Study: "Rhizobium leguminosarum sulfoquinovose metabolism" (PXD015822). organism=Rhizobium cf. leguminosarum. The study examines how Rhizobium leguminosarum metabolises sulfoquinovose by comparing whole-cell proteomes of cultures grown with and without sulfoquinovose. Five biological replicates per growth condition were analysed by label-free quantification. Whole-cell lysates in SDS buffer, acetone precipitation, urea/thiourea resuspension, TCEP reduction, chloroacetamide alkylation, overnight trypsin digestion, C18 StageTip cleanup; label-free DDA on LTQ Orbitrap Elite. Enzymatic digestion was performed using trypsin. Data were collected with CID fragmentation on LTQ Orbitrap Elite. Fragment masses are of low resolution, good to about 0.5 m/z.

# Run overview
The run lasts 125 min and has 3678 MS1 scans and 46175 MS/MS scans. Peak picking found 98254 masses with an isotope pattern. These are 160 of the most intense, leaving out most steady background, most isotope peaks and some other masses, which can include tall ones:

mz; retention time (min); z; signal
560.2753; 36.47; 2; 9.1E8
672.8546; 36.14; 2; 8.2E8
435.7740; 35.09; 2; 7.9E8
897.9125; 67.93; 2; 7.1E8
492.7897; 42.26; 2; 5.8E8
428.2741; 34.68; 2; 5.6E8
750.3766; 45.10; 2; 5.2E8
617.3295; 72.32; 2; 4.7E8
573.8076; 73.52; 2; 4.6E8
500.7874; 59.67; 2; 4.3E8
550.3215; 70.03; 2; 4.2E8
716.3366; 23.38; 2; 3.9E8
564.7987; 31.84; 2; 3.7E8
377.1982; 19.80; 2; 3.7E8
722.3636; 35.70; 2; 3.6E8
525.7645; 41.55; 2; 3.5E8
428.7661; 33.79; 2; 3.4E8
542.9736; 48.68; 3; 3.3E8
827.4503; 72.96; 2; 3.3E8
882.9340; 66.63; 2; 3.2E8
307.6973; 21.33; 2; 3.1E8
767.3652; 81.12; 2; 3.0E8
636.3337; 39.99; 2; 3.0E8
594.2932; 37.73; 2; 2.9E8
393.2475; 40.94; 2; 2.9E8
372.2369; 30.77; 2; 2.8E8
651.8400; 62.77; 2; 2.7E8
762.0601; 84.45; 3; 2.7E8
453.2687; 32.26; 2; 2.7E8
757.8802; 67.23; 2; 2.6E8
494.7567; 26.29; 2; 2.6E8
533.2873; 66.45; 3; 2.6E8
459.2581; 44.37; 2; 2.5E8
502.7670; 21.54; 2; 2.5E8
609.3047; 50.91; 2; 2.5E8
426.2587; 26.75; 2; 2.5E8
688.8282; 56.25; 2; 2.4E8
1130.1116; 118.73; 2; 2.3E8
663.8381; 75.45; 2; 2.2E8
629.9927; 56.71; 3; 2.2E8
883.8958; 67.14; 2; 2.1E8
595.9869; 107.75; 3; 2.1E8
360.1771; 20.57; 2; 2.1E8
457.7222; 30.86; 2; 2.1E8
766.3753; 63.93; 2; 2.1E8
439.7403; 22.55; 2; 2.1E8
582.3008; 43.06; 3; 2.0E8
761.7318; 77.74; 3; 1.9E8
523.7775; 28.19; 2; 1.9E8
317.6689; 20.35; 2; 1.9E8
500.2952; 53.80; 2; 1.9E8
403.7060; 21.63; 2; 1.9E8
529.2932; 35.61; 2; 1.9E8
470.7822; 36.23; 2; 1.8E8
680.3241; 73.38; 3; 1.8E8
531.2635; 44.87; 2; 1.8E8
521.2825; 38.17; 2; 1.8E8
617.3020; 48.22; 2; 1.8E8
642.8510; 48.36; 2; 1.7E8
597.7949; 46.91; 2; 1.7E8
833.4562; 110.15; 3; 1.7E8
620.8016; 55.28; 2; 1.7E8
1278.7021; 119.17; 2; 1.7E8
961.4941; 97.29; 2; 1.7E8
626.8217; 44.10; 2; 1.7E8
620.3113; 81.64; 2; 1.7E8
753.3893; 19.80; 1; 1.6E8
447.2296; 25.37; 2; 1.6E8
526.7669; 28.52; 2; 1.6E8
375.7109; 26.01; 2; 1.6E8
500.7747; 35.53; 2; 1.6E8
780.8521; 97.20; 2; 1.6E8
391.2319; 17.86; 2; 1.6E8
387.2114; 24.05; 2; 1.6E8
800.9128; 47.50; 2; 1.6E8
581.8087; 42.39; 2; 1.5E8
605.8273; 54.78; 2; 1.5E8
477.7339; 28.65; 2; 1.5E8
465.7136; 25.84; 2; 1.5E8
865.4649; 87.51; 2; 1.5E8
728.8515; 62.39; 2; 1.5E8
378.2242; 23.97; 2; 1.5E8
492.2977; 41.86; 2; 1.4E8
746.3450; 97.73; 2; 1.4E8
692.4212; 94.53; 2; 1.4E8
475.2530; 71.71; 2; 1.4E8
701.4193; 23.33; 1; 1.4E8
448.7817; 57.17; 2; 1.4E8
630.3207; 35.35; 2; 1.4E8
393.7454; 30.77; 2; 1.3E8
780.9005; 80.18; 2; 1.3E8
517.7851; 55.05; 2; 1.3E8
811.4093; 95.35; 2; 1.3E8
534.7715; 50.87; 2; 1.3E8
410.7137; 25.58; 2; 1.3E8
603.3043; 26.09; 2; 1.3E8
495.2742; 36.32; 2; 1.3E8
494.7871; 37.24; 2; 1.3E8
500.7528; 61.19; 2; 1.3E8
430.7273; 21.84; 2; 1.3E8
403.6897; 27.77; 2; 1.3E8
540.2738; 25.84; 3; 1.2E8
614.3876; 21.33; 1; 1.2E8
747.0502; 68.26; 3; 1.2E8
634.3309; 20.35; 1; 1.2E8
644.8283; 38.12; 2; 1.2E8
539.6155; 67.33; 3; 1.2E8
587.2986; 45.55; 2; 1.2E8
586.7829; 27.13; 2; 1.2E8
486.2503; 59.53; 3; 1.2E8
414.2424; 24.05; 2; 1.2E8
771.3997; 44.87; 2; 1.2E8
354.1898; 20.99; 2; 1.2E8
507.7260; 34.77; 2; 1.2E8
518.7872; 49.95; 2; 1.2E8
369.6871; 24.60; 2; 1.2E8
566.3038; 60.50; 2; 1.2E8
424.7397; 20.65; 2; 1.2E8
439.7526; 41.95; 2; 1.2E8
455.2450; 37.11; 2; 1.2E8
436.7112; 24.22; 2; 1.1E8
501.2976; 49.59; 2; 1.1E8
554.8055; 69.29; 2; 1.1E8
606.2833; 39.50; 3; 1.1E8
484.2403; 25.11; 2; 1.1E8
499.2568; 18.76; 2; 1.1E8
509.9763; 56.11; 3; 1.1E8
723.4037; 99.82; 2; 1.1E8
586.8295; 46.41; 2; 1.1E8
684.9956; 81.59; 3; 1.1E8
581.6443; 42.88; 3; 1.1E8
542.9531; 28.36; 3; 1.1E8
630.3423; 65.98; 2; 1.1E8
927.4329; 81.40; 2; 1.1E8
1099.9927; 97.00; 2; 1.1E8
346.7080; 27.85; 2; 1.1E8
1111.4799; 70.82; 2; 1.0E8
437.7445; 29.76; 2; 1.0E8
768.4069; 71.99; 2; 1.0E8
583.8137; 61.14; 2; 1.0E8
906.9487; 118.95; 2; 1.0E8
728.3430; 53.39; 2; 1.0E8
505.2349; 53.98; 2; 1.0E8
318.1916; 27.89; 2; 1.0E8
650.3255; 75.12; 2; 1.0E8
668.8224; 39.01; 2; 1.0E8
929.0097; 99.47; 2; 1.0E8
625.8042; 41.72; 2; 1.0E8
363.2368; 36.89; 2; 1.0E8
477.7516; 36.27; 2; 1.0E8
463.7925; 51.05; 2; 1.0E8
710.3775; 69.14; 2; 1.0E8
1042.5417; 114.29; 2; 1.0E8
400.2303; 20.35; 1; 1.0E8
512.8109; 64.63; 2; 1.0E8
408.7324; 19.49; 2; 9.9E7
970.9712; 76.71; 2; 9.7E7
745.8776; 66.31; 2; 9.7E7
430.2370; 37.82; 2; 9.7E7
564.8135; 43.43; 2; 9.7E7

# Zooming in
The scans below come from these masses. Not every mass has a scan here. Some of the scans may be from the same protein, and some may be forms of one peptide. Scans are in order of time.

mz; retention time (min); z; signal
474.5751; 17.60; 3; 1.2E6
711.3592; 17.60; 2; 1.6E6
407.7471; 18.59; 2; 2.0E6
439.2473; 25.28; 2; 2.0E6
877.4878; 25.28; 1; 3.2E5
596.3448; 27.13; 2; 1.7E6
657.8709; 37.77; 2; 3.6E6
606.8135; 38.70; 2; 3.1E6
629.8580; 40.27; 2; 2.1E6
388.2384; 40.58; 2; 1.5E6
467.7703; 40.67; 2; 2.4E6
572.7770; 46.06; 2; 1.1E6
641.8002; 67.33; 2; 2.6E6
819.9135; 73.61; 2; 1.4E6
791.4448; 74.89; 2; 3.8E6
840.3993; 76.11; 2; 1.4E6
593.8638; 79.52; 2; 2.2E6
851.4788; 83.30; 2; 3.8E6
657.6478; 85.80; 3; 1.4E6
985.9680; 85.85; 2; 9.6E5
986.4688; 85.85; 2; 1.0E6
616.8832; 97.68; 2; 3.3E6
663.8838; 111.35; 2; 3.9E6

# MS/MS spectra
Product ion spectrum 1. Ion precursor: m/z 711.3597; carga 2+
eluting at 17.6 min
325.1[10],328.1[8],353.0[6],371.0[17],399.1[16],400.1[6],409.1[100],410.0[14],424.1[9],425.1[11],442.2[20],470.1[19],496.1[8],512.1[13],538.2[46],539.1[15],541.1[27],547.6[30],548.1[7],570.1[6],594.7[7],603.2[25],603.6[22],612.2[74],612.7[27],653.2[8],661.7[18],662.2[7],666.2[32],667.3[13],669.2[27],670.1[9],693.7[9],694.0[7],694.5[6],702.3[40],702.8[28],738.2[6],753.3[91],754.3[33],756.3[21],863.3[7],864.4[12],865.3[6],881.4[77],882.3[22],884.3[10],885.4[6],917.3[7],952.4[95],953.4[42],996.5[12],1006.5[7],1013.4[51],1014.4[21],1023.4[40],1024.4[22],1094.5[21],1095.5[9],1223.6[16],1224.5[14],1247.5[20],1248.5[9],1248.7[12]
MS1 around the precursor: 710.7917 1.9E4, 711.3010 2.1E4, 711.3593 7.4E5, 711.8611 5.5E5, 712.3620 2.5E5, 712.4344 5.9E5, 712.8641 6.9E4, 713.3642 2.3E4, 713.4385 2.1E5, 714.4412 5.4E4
Sequence: VVEAAAQSQEPHR (99%)
Peaks accounted for:
325.1[10] "none",328.1[8] "b3",353.0[6] "none",371.0[17] "none",399.1[16] "b4",400.1[6] "b4 isotope",409.1[100] "y3",410.0[14] "y3 isotope",424.1[9] "none",425.1[11] "none",442.2[20] "a5",470.1[19] "b5",496.1[8] "none",512.1[13] "y9++",538.2[46] "y4",539.1[15] "y4 isotope",541.1[27] "b6",547.6[30] "y10++",548.1[7] "none",570.1[6] "none",594.7[7] "none",603.2[25] "none",603.6[22] "none",612.2[74] "y11++",612.7[27] "none",653.2[8] "none",661.7[18] "y12++",662.2[7] "none",666.2[32] "y5",667.3[13] "y5 isotope",669.2[27] "b7",670.1[9] "b7 isotope",693.7[9] "none",694.0[7] "none",694.5[6] "none",702.3[40] "precursor-H2O++",702.8[28] "none",738.2[6] "b8-H2O",753.3[91] "y6",754.3[33] "y6 isotope",756.3[21] "b8",863.3[7] "y7-H2O",864.4[12] "none",865.3[6] "none",881.4[77] "y7",882.3[22] "y7 isotope",884.3[10] "b9",885.4[6] "b9 isotope",917.3[7] "none",952.4[95] "y8",953.4[42] "y8 isotope",996.5[12] "b10-NH3",1006.5[7] "y9-NH3",1013.4[51] "b10",1014.4[21] "b10 isotope",1023.4[40] "y9",1024.4[22] "y9 isotope",1094.5[21] "y10",1095.5[9] "y10 isotope",1223.6[16] "y11",1224.5[14] "y11 isotope",1247.5[20] "b12",1248.5[9] "b12 isotope",1248.7[12] "none"

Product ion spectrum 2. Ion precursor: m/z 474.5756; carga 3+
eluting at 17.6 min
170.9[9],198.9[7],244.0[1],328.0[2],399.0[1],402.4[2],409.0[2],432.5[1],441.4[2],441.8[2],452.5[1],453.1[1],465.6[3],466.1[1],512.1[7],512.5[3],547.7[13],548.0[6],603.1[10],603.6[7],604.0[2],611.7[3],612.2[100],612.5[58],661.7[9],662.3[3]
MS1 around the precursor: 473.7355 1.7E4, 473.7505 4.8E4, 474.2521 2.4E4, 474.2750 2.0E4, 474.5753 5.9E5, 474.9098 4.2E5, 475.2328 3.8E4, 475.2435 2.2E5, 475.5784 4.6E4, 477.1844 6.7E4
The same neutral mass as scan 1, at another charge and at about the same time. Shared peaks include scan 1's y9++, y10++, y11++ and y12++.
Sequence: VVEAAAQSQEPHR (99%)
Peaks accounted for:
170.9[9] "a2",198.9[7] "b2",244.0[1] "none",328.0[2] "none",399.0[1] "none",402.4[2] "none",409.0[2] "none",432.5[1] "none",441.4[2] "none",441.8[2] "none",452.5[1] "none",453.1[1] "none",465.6[3] "none",466.1[1] "none",512.1[7] "y9++",512.5[3] "none",547.7[13] "y10++",548.0[6] "none",603.1[10] "y11-H2O++",603.6[7] "none",604.0[2] "none",611.7[3] "none",612.2[100] "y11++",612.5[58] "none",661.7[9] "y12++",662.3[3] "none"

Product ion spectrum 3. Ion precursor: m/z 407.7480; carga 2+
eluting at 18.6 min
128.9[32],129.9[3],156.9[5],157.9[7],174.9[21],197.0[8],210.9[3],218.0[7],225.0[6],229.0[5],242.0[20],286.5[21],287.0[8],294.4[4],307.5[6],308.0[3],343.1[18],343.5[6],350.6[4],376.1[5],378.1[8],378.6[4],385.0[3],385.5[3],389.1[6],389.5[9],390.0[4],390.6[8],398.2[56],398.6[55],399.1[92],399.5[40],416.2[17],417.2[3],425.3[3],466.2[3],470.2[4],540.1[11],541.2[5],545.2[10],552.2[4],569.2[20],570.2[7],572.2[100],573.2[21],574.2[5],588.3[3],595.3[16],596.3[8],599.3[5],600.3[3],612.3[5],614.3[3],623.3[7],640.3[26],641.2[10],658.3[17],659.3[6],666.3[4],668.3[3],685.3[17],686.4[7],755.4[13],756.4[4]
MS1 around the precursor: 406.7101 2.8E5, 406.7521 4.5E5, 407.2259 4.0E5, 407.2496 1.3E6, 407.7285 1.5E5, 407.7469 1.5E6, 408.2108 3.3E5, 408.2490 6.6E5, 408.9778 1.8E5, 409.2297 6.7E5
Sequence: RLEAVAR (95%)
Peaks accounted for:
128.9[32] "a1",129.9[3] "none",156.9[5] "none",157.9[7] "none",174.9[21] "y1",197.0[8] "none",210.9[3] "none",218.0[7] "none",225.0[6] "none",229.0[5] "none",242.0[20] "a2",286.5[21] "none",287.0[8] "none",294.4[4] "none",307.5[6] "none",308.0[3] "none",343.1[18] "none",343.5[6] "none",350.6[4] "none",376.1[5] "none",378.1[8] "none",378.6[4] "none",385.0[3] "none",385.5[3] "none",389.1[6] "none",389.5[9] "none",390.0[4] "none",390.6[8] "none",398.2[56] "none",398.6[55] "precursor-H2O++",399.1[92] "none",399.5[40] "none",416.2[17] "y4",417.2[3] "y4 isotope",425.3[3] "none",466.2[3] "none",470.2[4] "b4",540.1[11] "none",541.2[5] "none",545.2[10] "y5",552.2[4] "b5-NH3",569.2[20] "b5",570.2[7] "b5 isotope",572.2[100] "none",573.2[21] "none",574.2[5] "none",588.3[3] "none",595.3[16] "none",596.3[8] "none",599.3[5] "none",600.3[3] "none",612.3[5] "none",614.3[3] "none",623.3[7] "b6-NH3",640.3[26] "b6",641.2[10] "none",658.3[17] "y6",659.3[6] "y6 isotope",666.3[4] "none",668.3[3] "none",685.3[17] "none",686.4[7] "none",755.4[13] "none",756.4[4] "none"

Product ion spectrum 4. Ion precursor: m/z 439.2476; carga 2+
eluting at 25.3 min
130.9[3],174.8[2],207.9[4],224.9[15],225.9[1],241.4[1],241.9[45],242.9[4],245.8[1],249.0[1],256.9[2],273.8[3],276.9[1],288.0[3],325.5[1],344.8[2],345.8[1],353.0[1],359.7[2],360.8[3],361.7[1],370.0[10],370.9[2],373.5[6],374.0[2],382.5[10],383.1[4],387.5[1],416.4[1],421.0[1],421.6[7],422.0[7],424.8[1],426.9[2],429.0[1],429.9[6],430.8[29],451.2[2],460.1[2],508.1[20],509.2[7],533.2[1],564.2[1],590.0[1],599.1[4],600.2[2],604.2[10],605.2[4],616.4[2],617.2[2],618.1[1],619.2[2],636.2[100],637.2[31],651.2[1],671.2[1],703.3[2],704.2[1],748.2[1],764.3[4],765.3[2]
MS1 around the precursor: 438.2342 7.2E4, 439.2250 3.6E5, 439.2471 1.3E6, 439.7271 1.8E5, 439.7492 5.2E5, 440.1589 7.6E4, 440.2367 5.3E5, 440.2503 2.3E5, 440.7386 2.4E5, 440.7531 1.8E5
Sequence: LQQGYLR (99%)
Peaks accounted for:
130.9[3] "none",174.8[2] "y1",207.9[4] "none",224.9[15] "b2-NH3",225.9[1] "none",241.4[1] "none",241.9[45] "b2",242.9[4] "none",245.8[1] "none",249.0[1] "none",256.9[2] "none",273.8[3] "none",276.9[1] "none",288.0[3] "y2",325.5[1] "none",344.8[2] "none",345.8[1] "none",353.0[1] "none",359.7[2] "none",360.8[3] "none",361.7[1] "none",370.0[10] "b3",370.9[2] "b3 isotope",373.5[6] "none",374.0[2] "none",382.5[10] "y6++",383.1[4] "none",387.5[1] "none",416.4[1] "none",421.0[1] "none",421.6[7] "none",422.0[7] "none",424.8[1] "none",426.9[2] "none",429.0[1] "none",429.9[6] "none",430.8[29] "none",451.2[2] "none",460.1[2] "none",508.1[20] "y4",509.2[7] "y4 isotope",533.2[1] "none",564.2[1] "none",590.0[1] "none",599.1[4] "none",600.2[2] "none",604.2[10] "none",605.2[4] "none",616.4[2] "none",617.2[2] "none",618.1[1] "none",619.2[2] "none",636.2[100] "y5",637.2[31] "y5 isotope",651.2[1] "none",671.2[1] "none",703.3[2] "none",704.2[1] "none",748.2[1] "none",764.3[4] "y6",765.3[2] "y6 isotope"

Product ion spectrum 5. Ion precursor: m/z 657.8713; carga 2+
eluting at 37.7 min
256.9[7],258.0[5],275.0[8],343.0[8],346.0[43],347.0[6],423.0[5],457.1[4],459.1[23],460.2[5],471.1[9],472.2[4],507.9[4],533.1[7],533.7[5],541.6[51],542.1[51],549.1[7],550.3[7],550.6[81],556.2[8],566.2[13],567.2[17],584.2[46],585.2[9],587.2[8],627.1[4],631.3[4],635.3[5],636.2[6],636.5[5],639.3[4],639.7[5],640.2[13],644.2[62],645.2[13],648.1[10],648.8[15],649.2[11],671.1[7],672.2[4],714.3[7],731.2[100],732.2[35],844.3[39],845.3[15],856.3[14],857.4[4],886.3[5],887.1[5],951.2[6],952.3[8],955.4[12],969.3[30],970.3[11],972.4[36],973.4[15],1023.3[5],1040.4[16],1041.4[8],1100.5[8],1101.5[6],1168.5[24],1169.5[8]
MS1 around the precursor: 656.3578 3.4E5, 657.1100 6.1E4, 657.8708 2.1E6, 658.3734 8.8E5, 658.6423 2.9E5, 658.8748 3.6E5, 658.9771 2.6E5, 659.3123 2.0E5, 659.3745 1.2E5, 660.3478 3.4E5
Sequence: TLQQLSGQIAQK (99%)
Peaks accounted for:
256.9[7] "none",258.0[5] "none",275.0[8] "y2",343.0[8] "b3",346.0[43] "y3",347.0[6] "none",423.0[5] "none",457.1[4] "none",459.1[23] "y4",460.2[5] "y4 isotope",471.1[9] "b4",472.2[4] "b4 isotope",507.9[4] "none",533.1[7] "none",533.7[5] "none",541.6[51] "y10-H2O++",542.1[51] "none",549.1[7] "none",550.3[7] "none",550.6[81] "y10++",556.2[8] "a5",566.2[13] "b5-H2O",567.2[17] "b5-NH3",584.2[46] "b5",585.2[9] "b5 isotope",587.2[8] "y5",627.1[4] "y6-NH3",631.3[4] "none",635.3[5] "none",636.2[6] "none",636.5[5] "none",639.3[4] "none",639.7[5] "none",640.2[13] "none",644.2[62] "y6",645.2[13] "y6 isotope",648.1[10] "none",648.8[15] "precursor-H2O++",649.2[11] "none",671.1[7] "b6",672.2[4] "b6 isotope",714.3[7] "y7-NH3",731.2[100] "y7",732.2[35] "y7 isotope",844.3[39] "y8",845.3[15] "y8 isotope",856.3[14] "b8",857.4[4] "b8 isotope",886.3[5] "none",887.1[5] "none",951.2[6] "none",952.3[8] "b9-NH3",955.4[12] "y9-NH3",969.3[30] "b9",970.3[11] "b9 isotope",972.4[36] "y9",973.4[15] "y9 isotope",1023.3[5] "b10-NH3",1040.4[16] "b10",1041.4[8] "b10 isotope",1100.5[8] "y10",1101.5[6] "y10 isotope",1168.5[24] "b11",1169.5[8] "b11 isotope"

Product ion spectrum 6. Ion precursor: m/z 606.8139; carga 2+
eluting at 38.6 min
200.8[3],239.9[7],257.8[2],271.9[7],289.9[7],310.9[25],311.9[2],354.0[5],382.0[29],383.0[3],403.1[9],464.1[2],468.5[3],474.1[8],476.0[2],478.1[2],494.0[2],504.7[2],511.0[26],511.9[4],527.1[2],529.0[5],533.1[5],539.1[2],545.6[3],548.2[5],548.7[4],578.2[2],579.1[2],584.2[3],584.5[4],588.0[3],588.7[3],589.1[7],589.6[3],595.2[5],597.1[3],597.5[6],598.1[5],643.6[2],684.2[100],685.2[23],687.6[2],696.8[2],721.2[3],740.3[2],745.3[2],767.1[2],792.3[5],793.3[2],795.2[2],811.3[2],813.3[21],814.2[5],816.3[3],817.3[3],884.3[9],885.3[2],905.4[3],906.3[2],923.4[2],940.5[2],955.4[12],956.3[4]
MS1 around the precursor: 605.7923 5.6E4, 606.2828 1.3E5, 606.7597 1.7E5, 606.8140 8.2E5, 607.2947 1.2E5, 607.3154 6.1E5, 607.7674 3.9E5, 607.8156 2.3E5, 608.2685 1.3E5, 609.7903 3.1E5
Sequence: EQAAEPLALDR (65%); or EQAAEPLAIDR (30%)
Mass alone cannot separate the I and L versions.
Peaks accounted for (top candidate):
200.8[3] "none",239.9[7] "none",257.8[2] "none",271.9[7] "none",289.9[7] "y2",310.9[25] "b3-H2O",311.9[2] "none",354.0[5] "none",382.0[29] "b4-H2O",383.0[3] "none",403.1[9] "y3",464.1[2] "none",468.5[3] "none",474.1[8] "y4",476.0[2] "none",478.1[2] "none",494.0[2] "none",504.7[2] "none",511.0[26] "b5-H2O",511.9[4] "b5-H2O isotope",527.1[2] "none",529.0[5] "b5",533.1[5] "none",539.1[2] "none",545.6[3] "none",548.2[5] "none",548.7[4] "none",578.2[2] "none",579.1[2] "none",584.2[3] "none",584.5[4] "none",588.0[3] "none",588.7[3] "none",589.1[7] "none",589.6[3] "none",595.2[5] "none",597.1[3] "none",597.5[6] "none",598.1[5] "none",643.6[2] "none",684.2[100] "y6",685.2[23] "y6 isotope",687.6[2] "none",696.8[2] "none",721.2[3] "b7-H2O",740.3[2] "none",745.3[2] "none",767.1[2] "none",792.3[5] "b8-H2O",793.3[2] "none",795.2[2] "none",811.3[2] "none",813.3[21] "y7",814.2[5] "y7 isotope",816.3[3] "none",817.3[3] "none",884.3[9] "y8",885.3[2] "y8 isotope",905.4[3] "b9-H2O",906.3[2] "none",923.4[2] "b9",940.5[2] "none",955.4[12] "y9",956.3[4] "y9 isotope"

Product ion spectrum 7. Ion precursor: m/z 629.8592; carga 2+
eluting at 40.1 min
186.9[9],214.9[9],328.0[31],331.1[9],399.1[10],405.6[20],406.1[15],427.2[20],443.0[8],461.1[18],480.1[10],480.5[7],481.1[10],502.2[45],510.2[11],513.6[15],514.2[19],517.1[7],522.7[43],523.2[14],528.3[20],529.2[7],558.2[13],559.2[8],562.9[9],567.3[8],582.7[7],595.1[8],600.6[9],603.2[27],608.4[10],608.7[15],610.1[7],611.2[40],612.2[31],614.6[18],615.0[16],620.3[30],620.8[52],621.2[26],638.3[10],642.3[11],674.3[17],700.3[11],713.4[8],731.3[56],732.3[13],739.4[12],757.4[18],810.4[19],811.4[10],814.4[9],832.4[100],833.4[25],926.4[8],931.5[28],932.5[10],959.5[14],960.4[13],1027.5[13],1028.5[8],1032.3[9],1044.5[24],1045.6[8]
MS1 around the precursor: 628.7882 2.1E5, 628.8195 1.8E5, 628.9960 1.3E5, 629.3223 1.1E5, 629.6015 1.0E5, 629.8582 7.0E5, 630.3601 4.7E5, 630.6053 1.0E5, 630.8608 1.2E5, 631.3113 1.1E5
Sequence: TILVTGATGNVGR (99%)
Peaks accounted for:
186.9[9] "none",214.9[9] "none",328.0[31] "b3",331.1[9] "y3",399.1[10] "a4",405.6[20] "none",406.1[15] "none",427.2[20] "b4",443.0[8] "none",461.1[18] "none",480.1[10] "none",480.5[7] "none",481.1[10] "none",502.2[45] "y5",510.2[11] "b5-H2O",513.6[15] "none",514.2[19] "none",517.1[7] "none",522.7[43] "y11++",523.2[14] "none",528.3[20] "b5",529.2[7] "b5 isotope",558.2[13] "none",559.2[8] "none",562.9[9] "none",567.3[8] "b6-H2O",582.7[7] "none",595.1[8] "none",600.6[9] "none",603.2[27] "y6",608.4[10] "none",608.7[15] "none",610.1[7] "none",611.2[40] "none",612.2[31] "none",614.6[18] "none",615.0[16] "none",620.3[30] "none",620.8[52] "precursor-H2O++",621.2[26] "none",638.3[10] "b7-H2O",642.3[11] "none",674.3[17] "y7",700.3[11] "none",713.4[8] "none",731.3[56] "y8",732.3[13] "y8 isotope",739.4[12] "b8-H2O",757.4[18] "b8",810.4[19] "none",811.4[10] "none",814.4[9] "b9",832.4[100] "y9",833.4[25] "y9 isotope",926.4[8] "none",931.5[28] "y10",932.5[10] "y10 isotope",959.5[14] "none",960.4[13] "none",1027.5[13] "b11",1028.5[8] "b11 isotope",1032.3[9] "none",1044.5[24] "y11",1045.6[8] "y11 isotope"

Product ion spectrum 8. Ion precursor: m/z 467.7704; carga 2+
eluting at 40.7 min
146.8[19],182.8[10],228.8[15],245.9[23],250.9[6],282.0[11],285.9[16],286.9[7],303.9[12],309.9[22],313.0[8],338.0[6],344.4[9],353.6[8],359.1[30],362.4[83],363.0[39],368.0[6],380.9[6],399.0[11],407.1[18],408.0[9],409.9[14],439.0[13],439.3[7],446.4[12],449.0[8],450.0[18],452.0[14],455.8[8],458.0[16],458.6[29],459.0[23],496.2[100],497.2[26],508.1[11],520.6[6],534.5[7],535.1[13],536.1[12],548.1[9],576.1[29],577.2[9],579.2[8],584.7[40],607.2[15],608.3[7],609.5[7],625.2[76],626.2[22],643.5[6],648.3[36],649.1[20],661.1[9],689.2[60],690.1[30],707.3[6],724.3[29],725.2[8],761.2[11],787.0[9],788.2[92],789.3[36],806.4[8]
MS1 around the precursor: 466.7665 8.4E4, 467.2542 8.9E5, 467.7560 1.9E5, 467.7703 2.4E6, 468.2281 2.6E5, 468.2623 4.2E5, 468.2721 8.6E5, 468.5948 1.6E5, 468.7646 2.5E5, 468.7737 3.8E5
Sequence: [Gln->pyro-Glu]-QVVEHLVK (99%)
Peaks accounted for:
146.8[19] "none",182.8[10] "a2",228.8[15] "none",245.9[23] "y2",250.9[6] "none",282.0[11] "a3",285.9[16] "none",286.9[7] "none",303.9[12] "none",309.9[22] "b3",313.0[8] "y5++",338.0[6] "none",344.4[9] "none",353.6[8] "y6-H2O++",359.1[30] "y3",362.4[83] "y6++",363.0[39] "none",368.0[6] "none",380.9[6] "none",399.0[11] "none",407.1[18] "none",408.0[9] "none",409.9[14] "none",439.0[13] "b4",439.3[7] "none",446.4[12] "none",449.0[8] "none",450.0[18] "none",452.0[14] "none",455.8[8] "none",458.0[16] "none",458.6[29] "precursor-H2O++",459.0[23] "none",496.2[100] "y4",497.2[26] "y4 isotope",508.1[11] "none",520.6[6] "none",534.5[7] "none",535.1[13] "none",536.1[12] "none",548.1[9] "a5",576.1[29] "b5",577.2[9] "b5 isotope",579.2[8] "none",584.7[40] "none",607.2[15] "y5-H2O",608.3[7] "none",609.5[7] "none",625.2[76] "y5",626.2[22] "y5 isotope",643.5[6] "none",648.3[36] "none",649.1[20] "none",661.1[9] "none",689.2[60] "b6",690.1[30] "b6 isotope",707.3[6] "y6-NH3",724.3[29] "y6",725.2[8] "y6 isotope",761.2[11] "none",787.0[9] "none",788.2[92] "b7",789.3[36] "b7 isotope",806.4[8] "y7-NH3"

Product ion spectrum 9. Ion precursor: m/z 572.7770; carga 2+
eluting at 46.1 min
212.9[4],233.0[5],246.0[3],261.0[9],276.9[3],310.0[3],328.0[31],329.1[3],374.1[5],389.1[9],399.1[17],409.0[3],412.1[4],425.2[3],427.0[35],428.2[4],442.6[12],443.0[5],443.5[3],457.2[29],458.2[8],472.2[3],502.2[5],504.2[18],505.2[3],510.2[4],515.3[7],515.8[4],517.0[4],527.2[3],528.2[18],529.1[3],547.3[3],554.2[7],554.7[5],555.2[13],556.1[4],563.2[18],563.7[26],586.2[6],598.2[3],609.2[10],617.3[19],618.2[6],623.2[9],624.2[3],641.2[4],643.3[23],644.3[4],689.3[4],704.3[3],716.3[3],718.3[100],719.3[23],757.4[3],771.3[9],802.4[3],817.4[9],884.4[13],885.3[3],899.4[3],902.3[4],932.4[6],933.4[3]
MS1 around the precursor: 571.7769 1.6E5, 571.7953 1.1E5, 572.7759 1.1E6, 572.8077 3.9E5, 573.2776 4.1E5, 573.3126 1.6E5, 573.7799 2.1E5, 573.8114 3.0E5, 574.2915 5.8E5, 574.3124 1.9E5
Sequence: DPDVTIDVDR (99%)
Peaks accounted for:
212.9[4] "none",233.0[5] "none",246.0[3] "none",261.0[9] "none",276.9[3] "none",310.0[3] "b3-H2O",328.0[31] "b3",329.1[3] "none",374.1[5] "none",389.1[9] "y3",399.1[17] "a4",409.0[3] "none",412.1[4] "none",425.2[3] "none",427.0[35] "b4",428.2[4] "b4 isotope",442.6[12] "none",443.0[5] "none",443.5[3] "none",457.2[29] "none",458.2[8] "none",472.2[3] "none",502.2[5] "none",504.2[18] "y4",505.2[3] "y4 isotope",510.2[4] "b5-H2O",515.3[7] "none",515.8[4] "none",517.0[4] "none",527.2[3] "none",528.2[18] "b5",529.1[3] "b5 isotope",547.3[3] "none",554.2[7] "none",554.7[5] "none",555.2[13] "none",556.1[4] "none",563.2[18] "none",563.7[26] "precursor-H2O++",586.2[6] "none",598.2[3] "none",609.2[10] "none",617.3[19] "y5",618.2[6] "y5 isotope",623.2[9] "b6-H2O",624.2[3] "b6-H2O isotope",641.2[4] "b6",643.3[23] "none",644.3[4] "none",689.3[4] "none",704.3[3] "none",716.3[3] "none",718.3[100] "y6",719.3[23] "y6 isotope",757.4[3] "none",771.3[9] "none",802.4[3] "none",817.4[9] "y7",884.4[13] "none",885.3[3] "none",899.4[3] "none",902.3[4] "none",932.4[6] "y8",933.4[3] "y8 isotope"

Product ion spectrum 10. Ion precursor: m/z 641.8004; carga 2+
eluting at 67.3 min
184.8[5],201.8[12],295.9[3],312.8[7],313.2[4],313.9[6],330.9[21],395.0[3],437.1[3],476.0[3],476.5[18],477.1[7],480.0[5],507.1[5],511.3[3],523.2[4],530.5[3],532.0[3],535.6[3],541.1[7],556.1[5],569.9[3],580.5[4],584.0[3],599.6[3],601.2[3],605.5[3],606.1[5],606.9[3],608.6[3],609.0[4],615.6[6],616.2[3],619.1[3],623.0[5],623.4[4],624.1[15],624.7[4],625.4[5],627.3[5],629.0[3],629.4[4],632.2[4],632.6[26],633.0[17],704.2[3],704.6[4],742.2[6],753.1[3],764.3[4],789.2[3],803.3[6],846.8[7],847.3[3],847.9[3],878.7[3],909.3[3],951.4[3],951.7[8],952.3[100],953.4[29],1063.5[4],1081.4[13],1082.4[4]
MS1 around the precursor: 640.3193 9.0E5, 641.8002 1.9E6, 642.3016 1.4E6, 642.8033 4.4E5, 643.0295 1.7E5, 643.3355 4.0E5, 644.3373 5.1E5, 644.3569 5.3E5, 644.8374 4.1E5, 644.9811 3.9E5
Sequence: NSEPLDFDFAK (99%)
Peaks accounted for:
184.8[5] "none",201.8[12] "b2",295.9[3] "none",312.8[7] "none",313.2[4] "none",313.9[6] "none",330.9[21] "b3",395.0[3] "none",437.1[3] "none",476.0[3] "none",476.5[18] "y8++",477.1[7] "none",480.0[5] "y4",507.1[5] "none",511.3[3] "none",523.2[4] "b5-H2O",530.5[3] "none",532.0[3] "none",535.6[3] "none",541.1[7] "b5",556.1[5] "none",569.9[3] "none",580.5[4] "none",584.0[3] "none",599.6[3] "none",601.2[3] "none",605.5[3] "none",606.1[5] "none",606.9[3] "none",608.6[3] "none",609.0[4] "none",615.6[6] "none",616.2[3] "none",619.1[3] "none",623.0[5] "none",623.4[4] "none",624.1[15] "none",624.7[4] "none",625.4[5] "none",627.3[5] "none",629.0[3] "none",629.4[4] "none",632.2[4] "none",632.6[26] "precursor-H2O++",633.0[17] "none",704.2[3] "none",704.6[4] "none",742.2[6] "y6",753.1[3] "none",764.3[4] "none",789.2[3] "none",803.3[6] "b7",846.8[7] "none",847.3[3] "none",847.9[3] "none",878.7[3] "none",909.3[3] "none",951.4[3] "none",951.7[8] "none",952.3[100] "y8",953.4[29] "y8 isotope",1063.5[4] "none",1081.4[13] "y9",1082.4[4] "y9 isotope"

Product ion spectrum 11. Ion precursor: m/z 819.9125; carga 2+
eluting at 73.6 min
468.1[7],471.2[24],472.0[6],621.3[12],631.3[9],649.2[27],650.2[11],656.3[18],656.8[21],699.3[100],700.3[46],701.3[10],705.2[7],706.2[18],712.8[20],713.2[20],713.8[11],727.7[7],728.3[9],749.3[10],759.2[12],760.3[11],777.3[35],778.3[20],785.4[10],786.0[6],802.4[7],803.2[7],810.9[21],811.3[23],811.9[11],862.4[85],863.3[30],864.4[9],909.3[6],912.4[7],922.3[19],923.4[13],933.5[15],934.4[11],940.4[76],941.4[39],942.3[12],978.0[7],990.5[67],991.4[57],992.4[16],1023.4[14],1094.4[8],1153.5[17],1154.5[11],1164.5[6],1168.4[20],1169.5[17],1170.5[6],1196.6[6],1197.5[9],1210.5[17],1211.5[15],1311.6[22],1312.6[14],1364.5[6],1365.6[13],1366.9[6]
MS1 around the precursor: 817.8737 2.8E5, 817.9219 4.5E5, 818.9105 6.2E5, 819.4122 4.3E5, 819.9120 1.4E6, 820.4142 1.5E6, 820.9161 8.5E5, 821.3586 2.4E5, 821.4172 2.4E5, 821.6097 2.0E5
Sequence: DVITGYGAYPMPVGAK (99%)
Peaks accounted for:
468.1[7] "b5-H2O",471.2[24] "y5",472.0[6] "none",621.3[12] "a6",631.3[9] "b6-H2O",649.2[27] "b6",650.2[11] "b6 isotope",656.3[18] "y13++",656.8[21] "none",699.3[100] "y7",700.3[46] "y7 isotope",701.3[10] "none",705.2[7] "none",706.2[18] "b7",712.8[20] "y14++",713.2[20] "none",713.8[11] "none",727.7[7] "none",728.3[9] "none",749.3[10] "a8",759.2[12] "none",760.3[11] "none",777.3[35] "b8",778.3[20] "b8 isotope",785.4[10] "none",786.0[6] "none",802.4[7] "none",803.2[7] "none",810.9[21] "precursor-H2O++",811.3[23] "none",811.9[11] "none",862.4[85] "y8",863.3[30] "y8 isotope",864.4[9] "none",909.3[6] "none",912.4[7] "a9",922.3[19] "b9-H2O",923.4[13] "b9-H2O isotope",933.5[15] "y9",934.4[11] "y9 isotope",940.4[76] "b9",941.4[39] "b9 isotope",942.3[12] "none",978.0[7] "none",990.5[67] "y10",991.4[57] "none",992.4[16] "none",1023.4[14] "none",1094.4[8] "none",1153.5[17] "y11",1154.5[11] "y11 isotope",1164.5[6] "none",1168.4[20] "b11",1169.5[17] "b11 isotope",1170.5[6] "none",1196.6[6] "none",1197.5[9] "none",1210.5[17] "y12",1211.5[15] "y12 isotope",1311.6[22] "y13",1312.6[14] "y13 isotope",1364.5[6] "b13",1365.6[13] "none",1366.9[6] "none"

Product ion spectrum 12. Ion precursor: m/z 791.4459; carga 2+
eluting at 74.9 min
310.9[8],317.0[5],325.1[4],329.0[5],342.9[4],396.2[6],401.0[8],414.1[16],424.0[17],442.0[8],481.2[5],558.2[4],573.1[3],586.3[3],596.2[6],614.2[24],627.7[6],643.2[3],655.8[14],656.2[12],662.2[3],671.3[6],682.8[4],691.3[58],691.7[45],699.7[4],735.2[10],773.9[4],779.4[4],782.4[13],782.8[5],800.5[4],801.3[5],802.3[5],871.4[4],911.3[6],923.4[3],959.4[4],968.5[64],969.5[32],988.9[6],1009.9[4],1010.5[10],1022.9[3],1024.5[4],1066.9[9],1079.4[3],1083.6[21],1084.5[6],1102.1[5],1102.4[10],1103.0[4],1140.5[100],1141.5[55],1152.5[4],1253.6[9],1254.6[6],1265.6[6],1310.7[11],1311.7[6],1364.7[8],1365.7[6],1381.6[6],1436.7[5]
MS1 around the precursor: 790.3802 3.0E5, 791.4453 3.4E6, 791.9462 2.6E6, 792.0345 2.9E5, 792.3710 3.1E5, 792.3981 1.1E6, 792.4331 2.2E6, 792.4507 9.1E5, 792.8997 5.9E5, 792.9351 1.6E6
Sequence: TVAGIGDPAELQLVAK (99%)
Peaks accounted for:
310.9[8] "none",317.0[5] "y3",325.1[4] "none",329.0[5] "b4",342.9[4] "none",396.2[6] "none",401.0[8] "none",414.1[16] "a5",424.0[17] "b5-H2O",442.0[8] "none",481.2[5] "b6-H2O",558.2[4] "y5",573.1[3] "none",586.3[3] "a7",596.2[6] "b7-H2O",614.2[24] "b7",627.7[6] "none",643.2[3] "none",655.8[14] "y13++",656.2[12] "none",662.2[3] "none",671.3[6] "y6",682.8[4] "none",691.3[58] "y14++",691.7[45] "none",699.7[4] "none",735.2[10] "none",773.9[4] "none",779.4[4] "none",782.4[13] "none",782.8[5] "none",800.5[4] "y7",801.3[5] "none",802.3[5] "none",871.4[4] "y8",911.3[6] "b10",923.4[3] "none",959.4[4] "none",968.5[64] "y9",969.5[32] "y9 isotope",988.9[6] "none",1009.9[4] "none",1010.5[10] "none",1022.9[3] "none",1024.5[4] "b11",1066.9[9] "none",1079.4[3] "none",1083.6[21] "y10",1084.5[6] "y10 isotope",1102.1[5] "none",1102.4[10] "none",1103.0[4] "none",1140.5[100] "y11",1141.5[55] "y11 isotope",1152.5[4] "b12",1253.6[9] "y12",1254.6[6] "y12 isotope",1265.6[6] "b13",1310.7[11] "y13",1311.7[6] "y13 isotope",1364.7[8] "none",1365.7[6] "none",1381.6[6] "y14",1436.7[5] "none"

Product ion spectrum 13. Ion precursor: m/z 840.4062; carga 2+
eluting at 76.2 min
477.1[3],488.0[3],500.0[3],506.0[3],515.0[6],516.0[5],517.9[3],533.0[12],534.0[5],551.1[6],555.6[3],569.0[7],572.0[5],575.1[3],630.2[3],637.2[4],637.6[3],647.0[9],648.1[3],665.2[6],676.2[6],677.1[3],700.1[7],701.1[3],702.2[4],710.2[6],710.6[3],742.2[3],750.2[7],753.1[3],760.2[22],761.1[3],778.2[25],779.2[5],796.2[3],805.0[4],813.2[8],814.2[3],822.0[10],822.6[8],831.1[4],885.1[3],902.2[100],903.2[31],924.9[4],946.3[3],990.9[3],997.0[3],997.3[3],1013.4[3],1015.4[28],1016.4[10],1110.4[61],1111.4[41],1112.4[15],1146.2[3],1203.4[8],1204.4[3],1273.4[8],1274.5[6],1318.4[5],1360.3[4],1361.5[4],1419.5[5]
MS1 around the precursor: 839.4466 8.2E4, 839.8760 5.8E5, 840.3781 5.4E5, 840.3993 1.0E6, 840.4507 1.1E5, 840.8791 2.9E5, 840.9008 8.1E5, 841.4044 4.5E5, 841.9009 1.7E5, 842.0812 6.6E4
Sequence: FLTDGMLPETGDVER (90%)
Peaks accounted for:
477.1[3] "b4",488.0[3] "none",500.0[3] "none",506.0[3] "a5",515.0[6] "none",516.0[5] "none",517.9[3] "none",533.0[12] "none",534.0[5] "none",551.1[6] "none",555.6[3] "none",569.0[7] "none",572.0[5] "none",575.1[3] "y5",630.2[3] "none",637.2[4] "a6",637.6[3] "none",647.0[9] "b6-H2O",648.1[3] "b6-H2O isotope",665.2[6] "b6",676.2[6] "y6",677.1[3] "y6 isotope",700.1[7] "none",701.1[3] "none",702.2[4] "none",710.2[6] "y13++",710.6[3] "none",742.2[3] "none",750.2[7] "a7",753.1[3] "none",760.2[22] "b7-H2O",761.1[3] "b7-H2O isotope",778.2[25] "b7",779.2[5] "b7 isotope",796.2[3] "none",805.0[4] "none",813.2[8] "none",814.2[3] "none",822.0[10] "none",822.6[8] "none",831.1[4] "none",885.1[3] "none",902.2[100] "y8",903.2[31] "y8 isotope",924.9[4] "none",946.3[3] "none",990.9[3] "none",997.0[3] "none",997.3[3] "y9-H2O",1013.4[3] "none",1015.4[28] "y9",1016.4[10] "y9 isotope",1110.4[61] "none",1111.4[41] "none",1112.4[15] "none",1146.2[3] "none",1203.4[8] "y11",1204.4[3] "y11 isotope",1273.4[8] "none",1274.5[6] "none",1318.4[5] "y12",1360.3[4] "none",1361.5[4] "none",1419.5[5] "y13"

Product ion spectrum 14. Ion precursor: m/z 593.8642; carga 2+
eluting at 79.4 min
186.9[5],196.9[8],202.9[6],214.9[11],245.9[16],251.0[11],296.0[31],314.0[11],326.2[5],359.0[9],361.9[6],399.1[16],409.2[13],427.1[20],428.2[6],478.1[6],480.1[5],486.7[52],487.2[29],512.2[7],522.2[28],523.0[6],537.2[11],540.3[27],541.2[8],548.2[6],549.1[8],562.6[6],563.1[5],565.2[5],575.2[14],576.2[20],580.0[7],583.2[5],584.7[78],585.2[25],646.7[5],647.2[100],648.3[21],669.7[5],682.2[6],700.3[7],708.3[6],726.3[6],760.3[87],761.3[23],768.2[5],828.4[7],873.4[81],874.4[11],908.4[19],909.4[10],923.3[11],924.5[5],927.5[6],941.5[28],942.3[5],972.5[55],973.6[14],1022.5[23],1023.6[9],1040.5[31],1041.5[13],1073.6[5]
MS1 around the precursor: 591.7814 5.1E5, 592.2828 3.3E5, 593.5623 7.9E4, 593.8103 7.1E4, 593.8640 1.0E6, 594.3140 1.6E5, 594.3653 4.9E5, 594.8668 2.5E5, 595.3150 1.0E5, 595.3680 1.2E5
Sequence: LTVLLC[Carbamidomethyl]QLVK (99%)
Peaks accounted for:
186.9[5] "none",196.9[8] "b2-H2O",202.9[6] "none",214.9[11] "b2",245.9[16] "y2",251.0[11] "none",296.0[31] "b3-H2O",314.0[11] "b3",326.2[5] "none",359.0[9] "y3",361.9[6] "none",399.1[16] "none",409.2[13] "b4-H2O",427.1[20] "b4",428.2[6] "b4 isotope",478.1[6] "none",480.1[5] "none",486.7[52] "y8++",487.2[29] "y4",512.2[7] "none",522.2[28] "b5-H2O",523.0[6] "b5-H2O isotope",537.2[11] "y9++",540.3[27] "b5",541.2[8] "b5 isotope",548.2[6] "none",549.1[8] "none",562.6[6] "none",563.1[5] "none",565.2[5] "none",575.2[14] "none",576.2[20] "none",580.0[7] "none",583.2[5] "none",584.7[78] "precursor-H2O++",585.2[25] "none",646.7[5] "none",647.2[100] "y5",648.3[21] "y5 isotope",669.7[5] "none",682.2[6] "b6-H2O",700.3[7] "b6",708.3[6] "none",726.3[6] "none",760.3[87] "y6",761.3[23] "y6 isotope",768.2[5] "none",828.4[7] "b7",873.4[81] "y7",874.4[11] "y7 isotope",908.4[19] "none",909.4[10] "none",923.3[11] "none",924.5[5] "none",927.5[6] "none",941.5[28] "b8",942.3[5] "b8 isotope",972.5[55] "y8",973.6[14] "y8 isotope",1022.5[23] "b9-H2O",1023.6[9] "b9-H2O isotope",1040.5[31] "b9",1041.5[13] "b9 isotope",1073.6[5] "y9"

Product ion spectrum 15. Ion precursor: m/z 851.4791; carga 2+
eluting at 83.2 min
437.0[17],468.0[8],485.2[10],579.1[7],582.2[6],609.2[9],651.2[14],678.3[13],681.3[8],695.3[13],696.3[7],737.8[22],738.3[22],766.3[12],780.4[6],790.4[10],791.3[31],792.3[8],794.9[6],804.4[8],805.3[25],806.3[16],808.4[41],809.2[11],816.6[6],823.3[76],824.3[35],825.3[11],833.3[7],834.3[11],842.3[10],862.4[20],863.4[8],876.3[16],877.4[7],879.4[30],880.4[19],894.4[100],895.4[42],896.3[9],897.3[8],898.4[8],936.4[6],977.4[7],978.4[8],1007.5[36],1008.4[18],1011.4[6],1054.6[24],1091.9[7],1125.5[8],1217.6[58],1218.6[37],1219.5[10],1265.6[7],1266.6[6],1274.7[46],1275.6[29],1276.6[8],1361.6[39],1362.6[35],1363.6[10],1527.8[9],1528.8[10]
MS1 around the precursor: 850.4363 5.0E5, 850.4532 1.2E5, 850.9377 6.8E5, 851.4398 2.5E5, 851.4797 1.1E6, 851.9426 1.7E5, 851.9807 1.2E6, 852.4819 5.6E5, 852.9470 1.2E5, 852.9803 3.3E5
Sequence: INISGPIIAGDTIYVR (99%)
Peaks accounted for:
437.0[17] "y3",468.0[8] "b5-NH3",485.2[10] "b5",579.1[7] "none",582.2[6] "b6",609.2[9] "y11++",651.2[14] "y5",678.3[13] "b7-NH3",681.3[8] "y13++",695.3[13] "b7",696.3[7] "b7 isotope",737.8[22] "none",738.3[22] "y14++",766.3[12] "y6",780.4[6] "a8",790.4[10] "b8-H2O",791.3[31] "b8-NH3",792.3[8] "b8-NH3 isotope",794.9[6] "y15++",804.4[8] "none",805.3[25] "y7-H2O",806.3[16] "none",808.4[41] "b8",809.2[11] "b8 isotope",816.6[6] "none",823.3[76] "y7",824.3[35] "y7 isotope",825.3[11] "none",833.3[7] "none",834.3[11] "none",842.3[10] "precursor-H2O++",862.4[20] "b9-NH3",863.4[8] "b9-NH3 isotope",876.3[16] "y8-H2O",877.4[7] "none",879.4[30] "b9",880.4[19] "b9 isotope",894.4[100] "y8",895.4[42] "y8 isotope",896.3[9] "none",897.3[8] "none",898.4[8] "none",936.4[6] "b10",977.4[7] "none",978.4[8] "none",1007.5[36] "y9",1008.4[18] "y9 isotope",1011.4[6] "none",1054.6[24] "none",1091.9[7] "none",1125.5[8] "none",1217.6[58] "y11",1218.6[37] "y11 isotope",1219.5[10] "none",1265.6[7] "b13",1266.6[6] "b13 isotope",1274.7[46] "y12",1275.6[29] "y12 isotope",1276.6[8] "none",1361.6[39] "y13",1362.6[35] "y13 isotope",1363.6[10] "none",1527.8[9] "b15",1528.8[10] "b15 isotope"

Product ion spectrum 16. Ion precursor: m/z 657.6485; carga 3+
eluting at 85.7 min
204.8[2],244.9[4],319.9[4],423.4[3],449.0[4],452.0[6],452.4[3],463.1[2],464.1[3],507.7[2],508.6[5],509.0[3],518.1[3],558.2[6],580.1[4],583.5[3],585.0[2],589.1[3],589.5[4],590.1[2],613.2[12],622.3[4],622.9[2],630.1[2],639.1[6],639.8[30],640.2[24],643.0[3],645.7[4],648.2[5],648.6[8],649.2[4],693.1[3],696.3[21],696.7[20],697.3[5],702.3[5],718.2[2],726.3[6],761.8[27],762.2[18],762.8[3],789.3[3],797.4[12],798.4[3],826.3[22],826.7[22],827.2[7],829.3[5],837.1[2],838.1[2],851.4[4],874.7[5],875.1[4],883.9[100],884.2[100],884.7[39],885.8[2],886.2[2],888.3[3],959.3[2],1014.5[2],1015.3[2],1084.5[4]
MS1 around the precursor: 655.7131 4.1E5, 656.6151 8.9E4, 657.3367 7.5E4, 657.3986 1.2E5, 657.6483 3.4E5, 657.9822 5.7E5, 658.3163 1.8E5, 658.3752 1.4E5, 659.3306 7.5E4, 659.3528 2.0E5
Sequence: GFDEMIYVLGADHGGYVK (99%)
Peaks accounted for:
204.8[2] "none",244.9[4] "none",319.9[4] "none",423.4[3] "none",449.0[4] "none",452.0[6] "none",452.4[3] "y9++",463.1[2] "none",464.1[3] "none",507.7[2] "none",508.6[5] "none",509.0[3] "none",518.1[3] "none",558.2[6] "none",580.1[4] "b5",583.5[3] "none",585.0[2] "none",589.1[3] "none",589.5[4] "none",590.1[2] "none",613.2[12] "none",622.3[4] "none",622.9[2] "none",630.1[2] "none",639.1[6] "none",639.8[30] "y12++",640.2[24] "none",643.0[3] "none",645.7[4] "none",648.2[5] "none",648.6[8] "none",649.2[4] "none",693.1[3] "none",696.3[21] "y13++",696.7[20] "none",697.3[5] "none",702.3[5] "none",718.2[2] "none",726.3[6] "none",761.8[27] "y14++",762.2[18] "none",762.8[3] "none",789.3[3] "none",797.4[12] "none",798.4[3] "none",826.3[22] "none",826.7[22] "y15++",827.2[7] "none",829.3[5] "none",837.1[2] "none",838.1[2] "none",851.4[4] "none",874.7[5] "none",875.1[4] "none",883.9[100] "none",884.2[100] "y16++",884.7[39] "none",885.8[2] "none",886.2[2] "none",888.3[3] "none",959.3[2] "none",1014.5[2] "none",1015.3[2] "none",1084.5[4] "none"

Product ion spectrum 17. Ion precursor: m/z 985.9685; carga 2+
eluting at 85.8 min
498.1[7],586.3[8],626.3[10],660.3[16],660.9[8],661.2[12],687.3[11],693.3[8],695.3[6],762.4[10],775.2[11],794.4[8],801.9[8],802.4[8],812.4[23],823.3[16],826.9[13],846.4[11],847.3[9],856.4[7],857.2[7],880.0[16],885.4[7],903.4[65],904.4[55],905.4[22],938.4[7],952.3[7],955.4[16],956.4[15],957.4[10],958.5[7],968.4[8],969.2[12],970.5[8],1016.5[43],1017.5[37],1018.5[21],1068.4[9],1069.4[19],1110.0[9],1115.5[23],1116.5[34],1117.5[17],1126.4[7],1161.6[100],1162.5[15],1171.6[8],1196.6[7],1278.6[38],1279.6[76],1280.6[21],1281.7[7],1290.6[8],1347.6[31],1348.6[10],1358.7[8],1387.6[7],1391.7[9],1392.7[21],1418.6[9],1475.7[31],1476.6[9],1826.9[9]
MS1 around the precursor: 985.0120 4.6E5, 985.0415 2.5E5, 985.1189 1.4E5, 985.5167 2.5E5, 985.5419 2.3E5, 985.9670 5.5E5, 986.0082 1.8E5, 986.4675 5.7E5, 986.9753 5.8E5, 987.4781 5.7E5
Sequence: GFDEMIYVLGADHGGYVK (99%)
Peaks accounted for:
498.1[7] "none",586.3[8] "none",626.3[10] "none",660.3[16] "y6",660.9[8] "none",661.2[12] "none",687.3[11] "y13-H2O++",693.3[8] "b6",695.3[6] "none",762.4[10] "none",775.2[11] "y7",794.4[8] "none",801.9[8] "none",802.4[8] "none",812.4[23] "none",823.3[16] "none",826.9[13] "none",846.4[11] "y8",847.3[9] "none",856.4[7] "b7",857.2[7] "none",880.0[16] "none",885.4[7] "y9-H2O",903.4[65] "y9",904.4[55] "none",905.4[22] "none",938.4[7] "b8-NH3",952.3[7] "none",955.4[16] "b8",956.4[15] "none",957.4[10] "none",958.5[7] "none",968.4[8] "none",969.2[12] "none",970.5[8] "none",1016.5[43] "y10",1017.5[37] "none",1018.5[21] "none",1068.4[9] "b9",1069.4[19] "none",1110.0[9] "none",1115.5[23] "y11",1116.5[34] "none",1117.5[17] "none",1126.4[7] "none",1161.6[100] "none",1162.5[15] "none",1171.6[8] "none",1196.6[7] "b11",1278.6[38] "y12",1279.6[76] "none",1280.6[21] "none",1281.7[7] "none",1290.6[8] "none",1347.6[31] "none",1348.6[10] "none",1358.7[8] "none",1387.6[7] "none",1391.7[9] "y13",1392.7[21] "none",1418.6[9] "none",1475.7[31] "none",1476.6[9] "none",1826.9[9] "none"

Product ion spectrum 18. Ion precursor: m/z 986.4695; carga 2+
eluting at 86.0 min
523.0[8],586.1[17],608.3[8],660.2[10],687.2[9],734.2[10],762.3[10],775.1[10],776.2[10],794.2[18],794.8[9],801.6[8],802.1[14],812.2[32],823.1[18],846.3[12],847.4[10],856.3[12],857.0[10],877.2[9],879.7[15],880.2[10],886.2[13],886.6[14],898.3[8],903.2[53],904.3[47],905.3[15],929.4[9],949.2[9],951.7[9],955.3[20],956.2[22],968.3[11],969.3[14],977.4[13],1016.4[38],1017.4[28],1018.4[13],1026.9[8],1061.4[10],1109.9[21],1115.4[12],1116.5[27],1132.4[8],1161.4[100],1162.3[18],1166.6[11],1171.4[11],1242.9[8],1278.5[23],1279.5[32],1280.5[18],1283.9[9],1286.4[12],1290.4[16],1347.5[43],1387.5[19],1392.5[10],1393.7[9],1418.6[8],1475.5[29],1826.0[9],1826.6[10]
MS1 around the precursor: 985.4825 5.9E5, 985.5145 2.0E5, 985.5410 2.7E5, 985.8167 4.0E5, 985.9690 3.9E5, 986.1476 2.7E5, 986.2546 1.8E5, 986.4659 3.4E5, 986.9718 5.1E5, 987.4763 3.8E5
Sequence: GFDEMIYVLGADHGGYVK as its M+1 isotope (99%)
Peaks accounted for:
523.0[8] "y5",586.1[17] "none",608.3[8] "none",660.2[10] "y6",687.2[9] "none",734.2[10] "none",762.3[10] "none",775.1[10] "y7",776.2[10] "none",794.2[18] "none",794.8[9] "none",801.6[8] "none",802.1[14] "none",812.2[32] "none",823.1[18] "none",846.3[12] "y8",847.4[10] "none",856.3[12] "b7",857.0[10] "none",877.2[9] "none",879.7[15] "none",880.2[10] "none",886.2[13] "y9-NH3",886.6[14] "none",898.3[8] "none",903.2[53] "y9",904.3[47] "none",905.3[15] "none",929.4[9] "none",949.2[9] "none",951.7[9] "none",955.3[20] "b8",956.2[22] "none",968.3[11] "none",969.3[14] "none",977.4[13] "none",1016.4[38] "y10",1017.4[28] "y10 isotope",1018.4[13] "none",1026.9[8] "none",1061.4[10] "none",1109.9[21] "none",1115.4[12] "y11",1116.5[27] "none",1132.4[8] "none",1161.4[100] "none",1162.3[18] "none",1166.6[11] "none",1171.4[11] "none",1242.9[8] "none",1278.5[23] "y12",1279.5[32] "none",1280.5[18] "none",1283.9[9] "none",1286.4[12] "none",1290.4[16] "none",1347.5[43] "none",1387.5[19] "none",1392.5[10] "none",1393.7[9] "none",1418.6[8] "none",1475.5[29] "none",1826.0[9] "none",1826.6[10] "none"

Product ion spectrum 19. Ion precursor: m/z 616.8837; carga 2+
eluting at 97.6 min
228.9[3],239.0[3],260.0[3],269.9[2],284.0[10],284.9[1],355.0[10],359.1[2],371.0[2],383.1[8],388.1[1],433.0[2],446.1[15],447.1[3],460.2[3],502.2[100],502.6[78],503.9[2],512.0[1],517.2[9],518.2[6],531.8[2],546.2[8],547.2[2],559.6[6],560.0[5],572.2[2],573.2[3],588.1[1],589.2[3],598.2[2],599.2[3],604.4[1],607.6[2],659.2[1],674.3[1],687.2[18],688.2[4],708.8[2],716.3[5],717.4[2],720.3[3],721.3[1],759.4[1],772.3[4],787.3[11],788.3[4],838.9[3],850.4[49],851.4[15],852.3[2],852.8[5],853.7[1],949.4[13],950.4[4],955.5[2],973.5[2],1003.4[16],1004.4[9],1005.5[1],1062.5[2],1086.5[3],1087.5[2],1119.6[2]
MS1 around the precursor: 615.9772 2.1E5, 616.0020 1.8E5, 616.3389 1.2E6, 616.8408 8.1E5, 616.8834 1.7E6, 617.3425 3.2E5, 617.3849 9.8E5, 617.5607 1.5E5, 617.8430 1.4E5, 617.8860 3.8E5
Sequence: LGLVYAVASVLK (99%)
Peaks accounted for:
228.9[3] "none",239.0[3] "none",260.0[3] "y2",269.9[2] "none",284.0[10] "b3",284.9[1] "none",355.0[10] "a4",359.1[2] "y3",371.0[2] "none",383.1[8] "b4",388.1[1] "none",433.0[2] "none",446.1[15] "y4",447.1[3] "y4 isotope",460.2[3] "none",502.2[100] "none",502.6[78] "none",503.9[2] "none",512.0[1] "none",517.2[9] "y5",518.2[6] "none",531.8[2] "y10++",546.2[8] "b5",547.2[2] "b5 isotope",559.6[6] "none",560.0[5] "none",572.2[2] "none",573.2[3] "none",588.1[1] "none",589.2[3] "a6",598.2[2] "y6-H2O",599.2[3] "none",604.4[1] "none",607.6[2] "none",659.2[1] "none",674.3[1] "none",687.2[18] "y7",688.2[4] "y7 isotope",708.8[2] "none",716.3[5] "b7",717.4[2] "b7 isotope",720.3[3] "none",721.3[1] "none",759.4[1] "none",772.3[4] "none",787.3[11] "b8",788.3[4] "b8 isotope",838.9[3] "none",850.4[49] "y8",851.4[15] "y8 isotope",852.3[2] "none",852.8[5] "none",853.7[1] "none",949.4[13] "y9",950.4[4] "y9 isotope",955.5[2] "b10-H2O",973.5[2] "none",1003.4[16] "none",1004.4[9] "none",1005.5[1] "none",1062.5[2] "none",1086.5[3] "b11",1087.5[2] "b11 isotope",1119.6[2] "y11"

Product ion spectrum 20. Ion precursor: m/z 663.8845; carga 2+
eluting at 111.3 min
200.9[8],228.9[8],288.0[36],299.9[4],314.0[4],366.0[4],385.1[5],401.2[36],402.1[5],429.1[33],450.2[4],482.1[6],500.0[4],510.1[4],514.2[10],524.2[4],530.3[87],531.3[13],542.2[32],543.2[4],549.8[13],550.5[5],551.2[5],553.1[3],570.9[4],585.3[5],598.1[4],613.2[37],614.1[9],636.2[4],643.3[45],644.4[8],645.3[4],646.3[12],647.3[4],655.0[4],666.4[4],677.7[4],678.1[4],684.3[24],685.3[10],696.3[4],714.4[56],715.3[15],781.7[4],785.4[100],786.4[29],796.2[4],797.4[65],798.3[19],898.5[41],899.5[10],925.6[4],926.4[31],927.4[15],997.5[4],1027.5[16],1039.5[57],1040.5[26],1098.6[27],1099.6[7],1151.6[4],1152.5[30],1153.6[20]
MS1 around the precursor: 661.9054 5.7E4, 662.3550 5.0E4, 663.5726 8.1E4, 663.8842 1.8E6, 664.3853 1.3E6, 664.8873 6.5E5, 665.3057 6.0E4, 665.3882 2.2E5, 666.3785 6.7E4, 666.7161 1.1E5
Sequence: DIAEIAALELLR (99%)
Peaks accounted for:
200.9[8] "none",228.9[8] "b2",288.0[36] "y2",299.9[4] "none",314.0[4] "none",366.0[4] "none",385.1[5] "none",401.2[36] "y3",402.1[5] "y3 isotope",429.1[33] "b4",450.2[4] "none",482.1[6] "none",500.0[4] "none",510.1[4] "none",514.2[10] "a5 or y9++",524.2[4] "b5-H2O",530.3[87] "y4",531.3[13] "y4 isotope",542.2[32] "b5",543.2[4] "b5 isotope",549.8[13] "y10++",550.5[5] "none",551.2[5] "none",553.1[3] "none",570.9[4] "none",585.3[5] "a6",598.1[4] "none",613.2[37] "b6",614.1[9] "b6 isotope",636.2[4] "none",643.3[45] "y5",644.4[8] "y5 isotope",645.3[4] "none",646.3[12] "none",647.3[4] "none",655.0[4] "precursor-H2O++",666.4[4] "b7-H2O",677.7[4] "none",678.1[4] "none",684.3[24] "b7",685.3[10] "b7 isotope",696.3[4] "y6-H2O",714.4[56] "y6",715.3[15] "y6 isotope",781.7[4] "none",785.4[100] "y7",786.4[29] "y7 isotope",796.2[4] "none",797.4[65] "b8",798.3[19] "b8 isotope",898.5[41] "y8",899.5[10] "y8 isotope",925.6[4] "none",926.4[31] "b9",927.4[15] "b9 isotope",997.5[4] "none",1027.5[16] "y9",1039.5[57] "b10",1040.5[26] "b10 isotope",1098.6[27] "y10",1099.6[7] "y10 isotope",1151.6[4] "none",1152.5[30] "b11",1153.6[20] "b11 isotope"

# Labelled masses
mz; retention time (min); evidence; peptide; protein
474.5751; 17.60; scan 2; VVEAAAQSQEPHR; argS
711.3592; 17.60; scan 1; VVEAAAQSQEPHR; argS
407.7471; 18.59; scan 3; RLEAVAR; argS
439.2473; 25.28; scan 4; LQQGYLR; Sugar ABC transporter substrate-binding protein (A0A179B9H7)
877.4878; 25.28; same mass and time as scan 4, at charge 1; LQQGYLR; Sugar ABC transporter substrate-binding protein (A0A179B9H7)
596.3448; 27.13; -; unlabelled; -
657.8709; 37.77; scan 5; TLQQLSGQIAQK; Sugar ABC transporter substrate-binding protein (A0A179B9H7)
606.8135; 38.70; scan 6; EQAAEPLALDR (I or L uncertain); NmrA/HSCARG family protein (A0A7Y2R7Y9)
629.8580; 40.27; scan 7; TILVTGATGNVGR; NmrA/HSCARG family protein (A0A7Y2R7Y9)
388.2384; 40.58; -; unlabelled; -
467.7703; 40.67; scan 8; [Gln->pyro-Glu]-QVVEHLVK; NmrA/HSCARG family protein (A0A7Y2R7Y9)
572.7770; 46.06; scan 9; DPDVTIDVDR; Sugar ABC transporter substrate-binding protein (A0A179B9H7)
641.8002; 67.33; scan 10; NSEPLDFDFAK; argS
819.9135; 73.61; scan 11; DVITGYGAYPMPVGAK; NmrA/HSCARG family protein (A0A7Y2R7Y9)
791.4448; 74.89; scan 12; TVAGIGDPAELQLVAK; argS
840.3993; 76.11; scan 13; FLTDGMLPETGDVER; NmrA/HSCARG family protein (A0A7Y2R7Y9)
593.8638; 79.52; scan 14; LTVLLC[Carbamidomethyl]QLVK; argS
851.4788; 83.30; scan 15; INISGPIIAGDTIYVR; Sugar ABC transporter substrate-binding protein (A0A179B9H7)
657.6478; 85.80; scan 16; GFDEMIYVLGADHGGYVK; argS
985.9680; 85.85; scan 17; GFDEMIYVLGADHGGYVK; argS
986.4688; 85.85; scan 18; GFDEMIYVLGADHGGYVK as its M+1 isotope; argS
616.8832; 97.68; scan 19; LGLVYAVASVLK; argS
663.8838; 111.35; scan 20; DIAEIAALELLR; NmrA/HSCARG family protein (A0A7Y2R7Y9)

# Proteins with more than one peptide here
- Scans 1, 2, 3, 10, 12, 14, 16, 17, 18 and 19: 7 peptides of Arginine--tRNA ligase (argS, A0A7Y2R3X3, Rhizobium laguerreae). These scans cover residues 348-372, 381-390, 431-441, 485-500, 507-519 and 559-570 of its 585 residues.
- Scans 4, 5, 9 and 15: 4 peptides of Sugar ABC transporter substrate-binding protein (A4U53_10575, A0A179B9H7, Rhizobium leguminosarum). These scans cover residues 86-114 and 172-187 of its 191 residues.
- Scans 6, 7, 8, 11, 13 and 20: 6 peptides of NmrA/HSCARG family protein (HLI17_21525, A0A7Y2R7Y9, Rhizobium laguerreae). These scans cover residues 2-22, 146-161, 170-181, 183-193 and 252-266 of its 289 residues.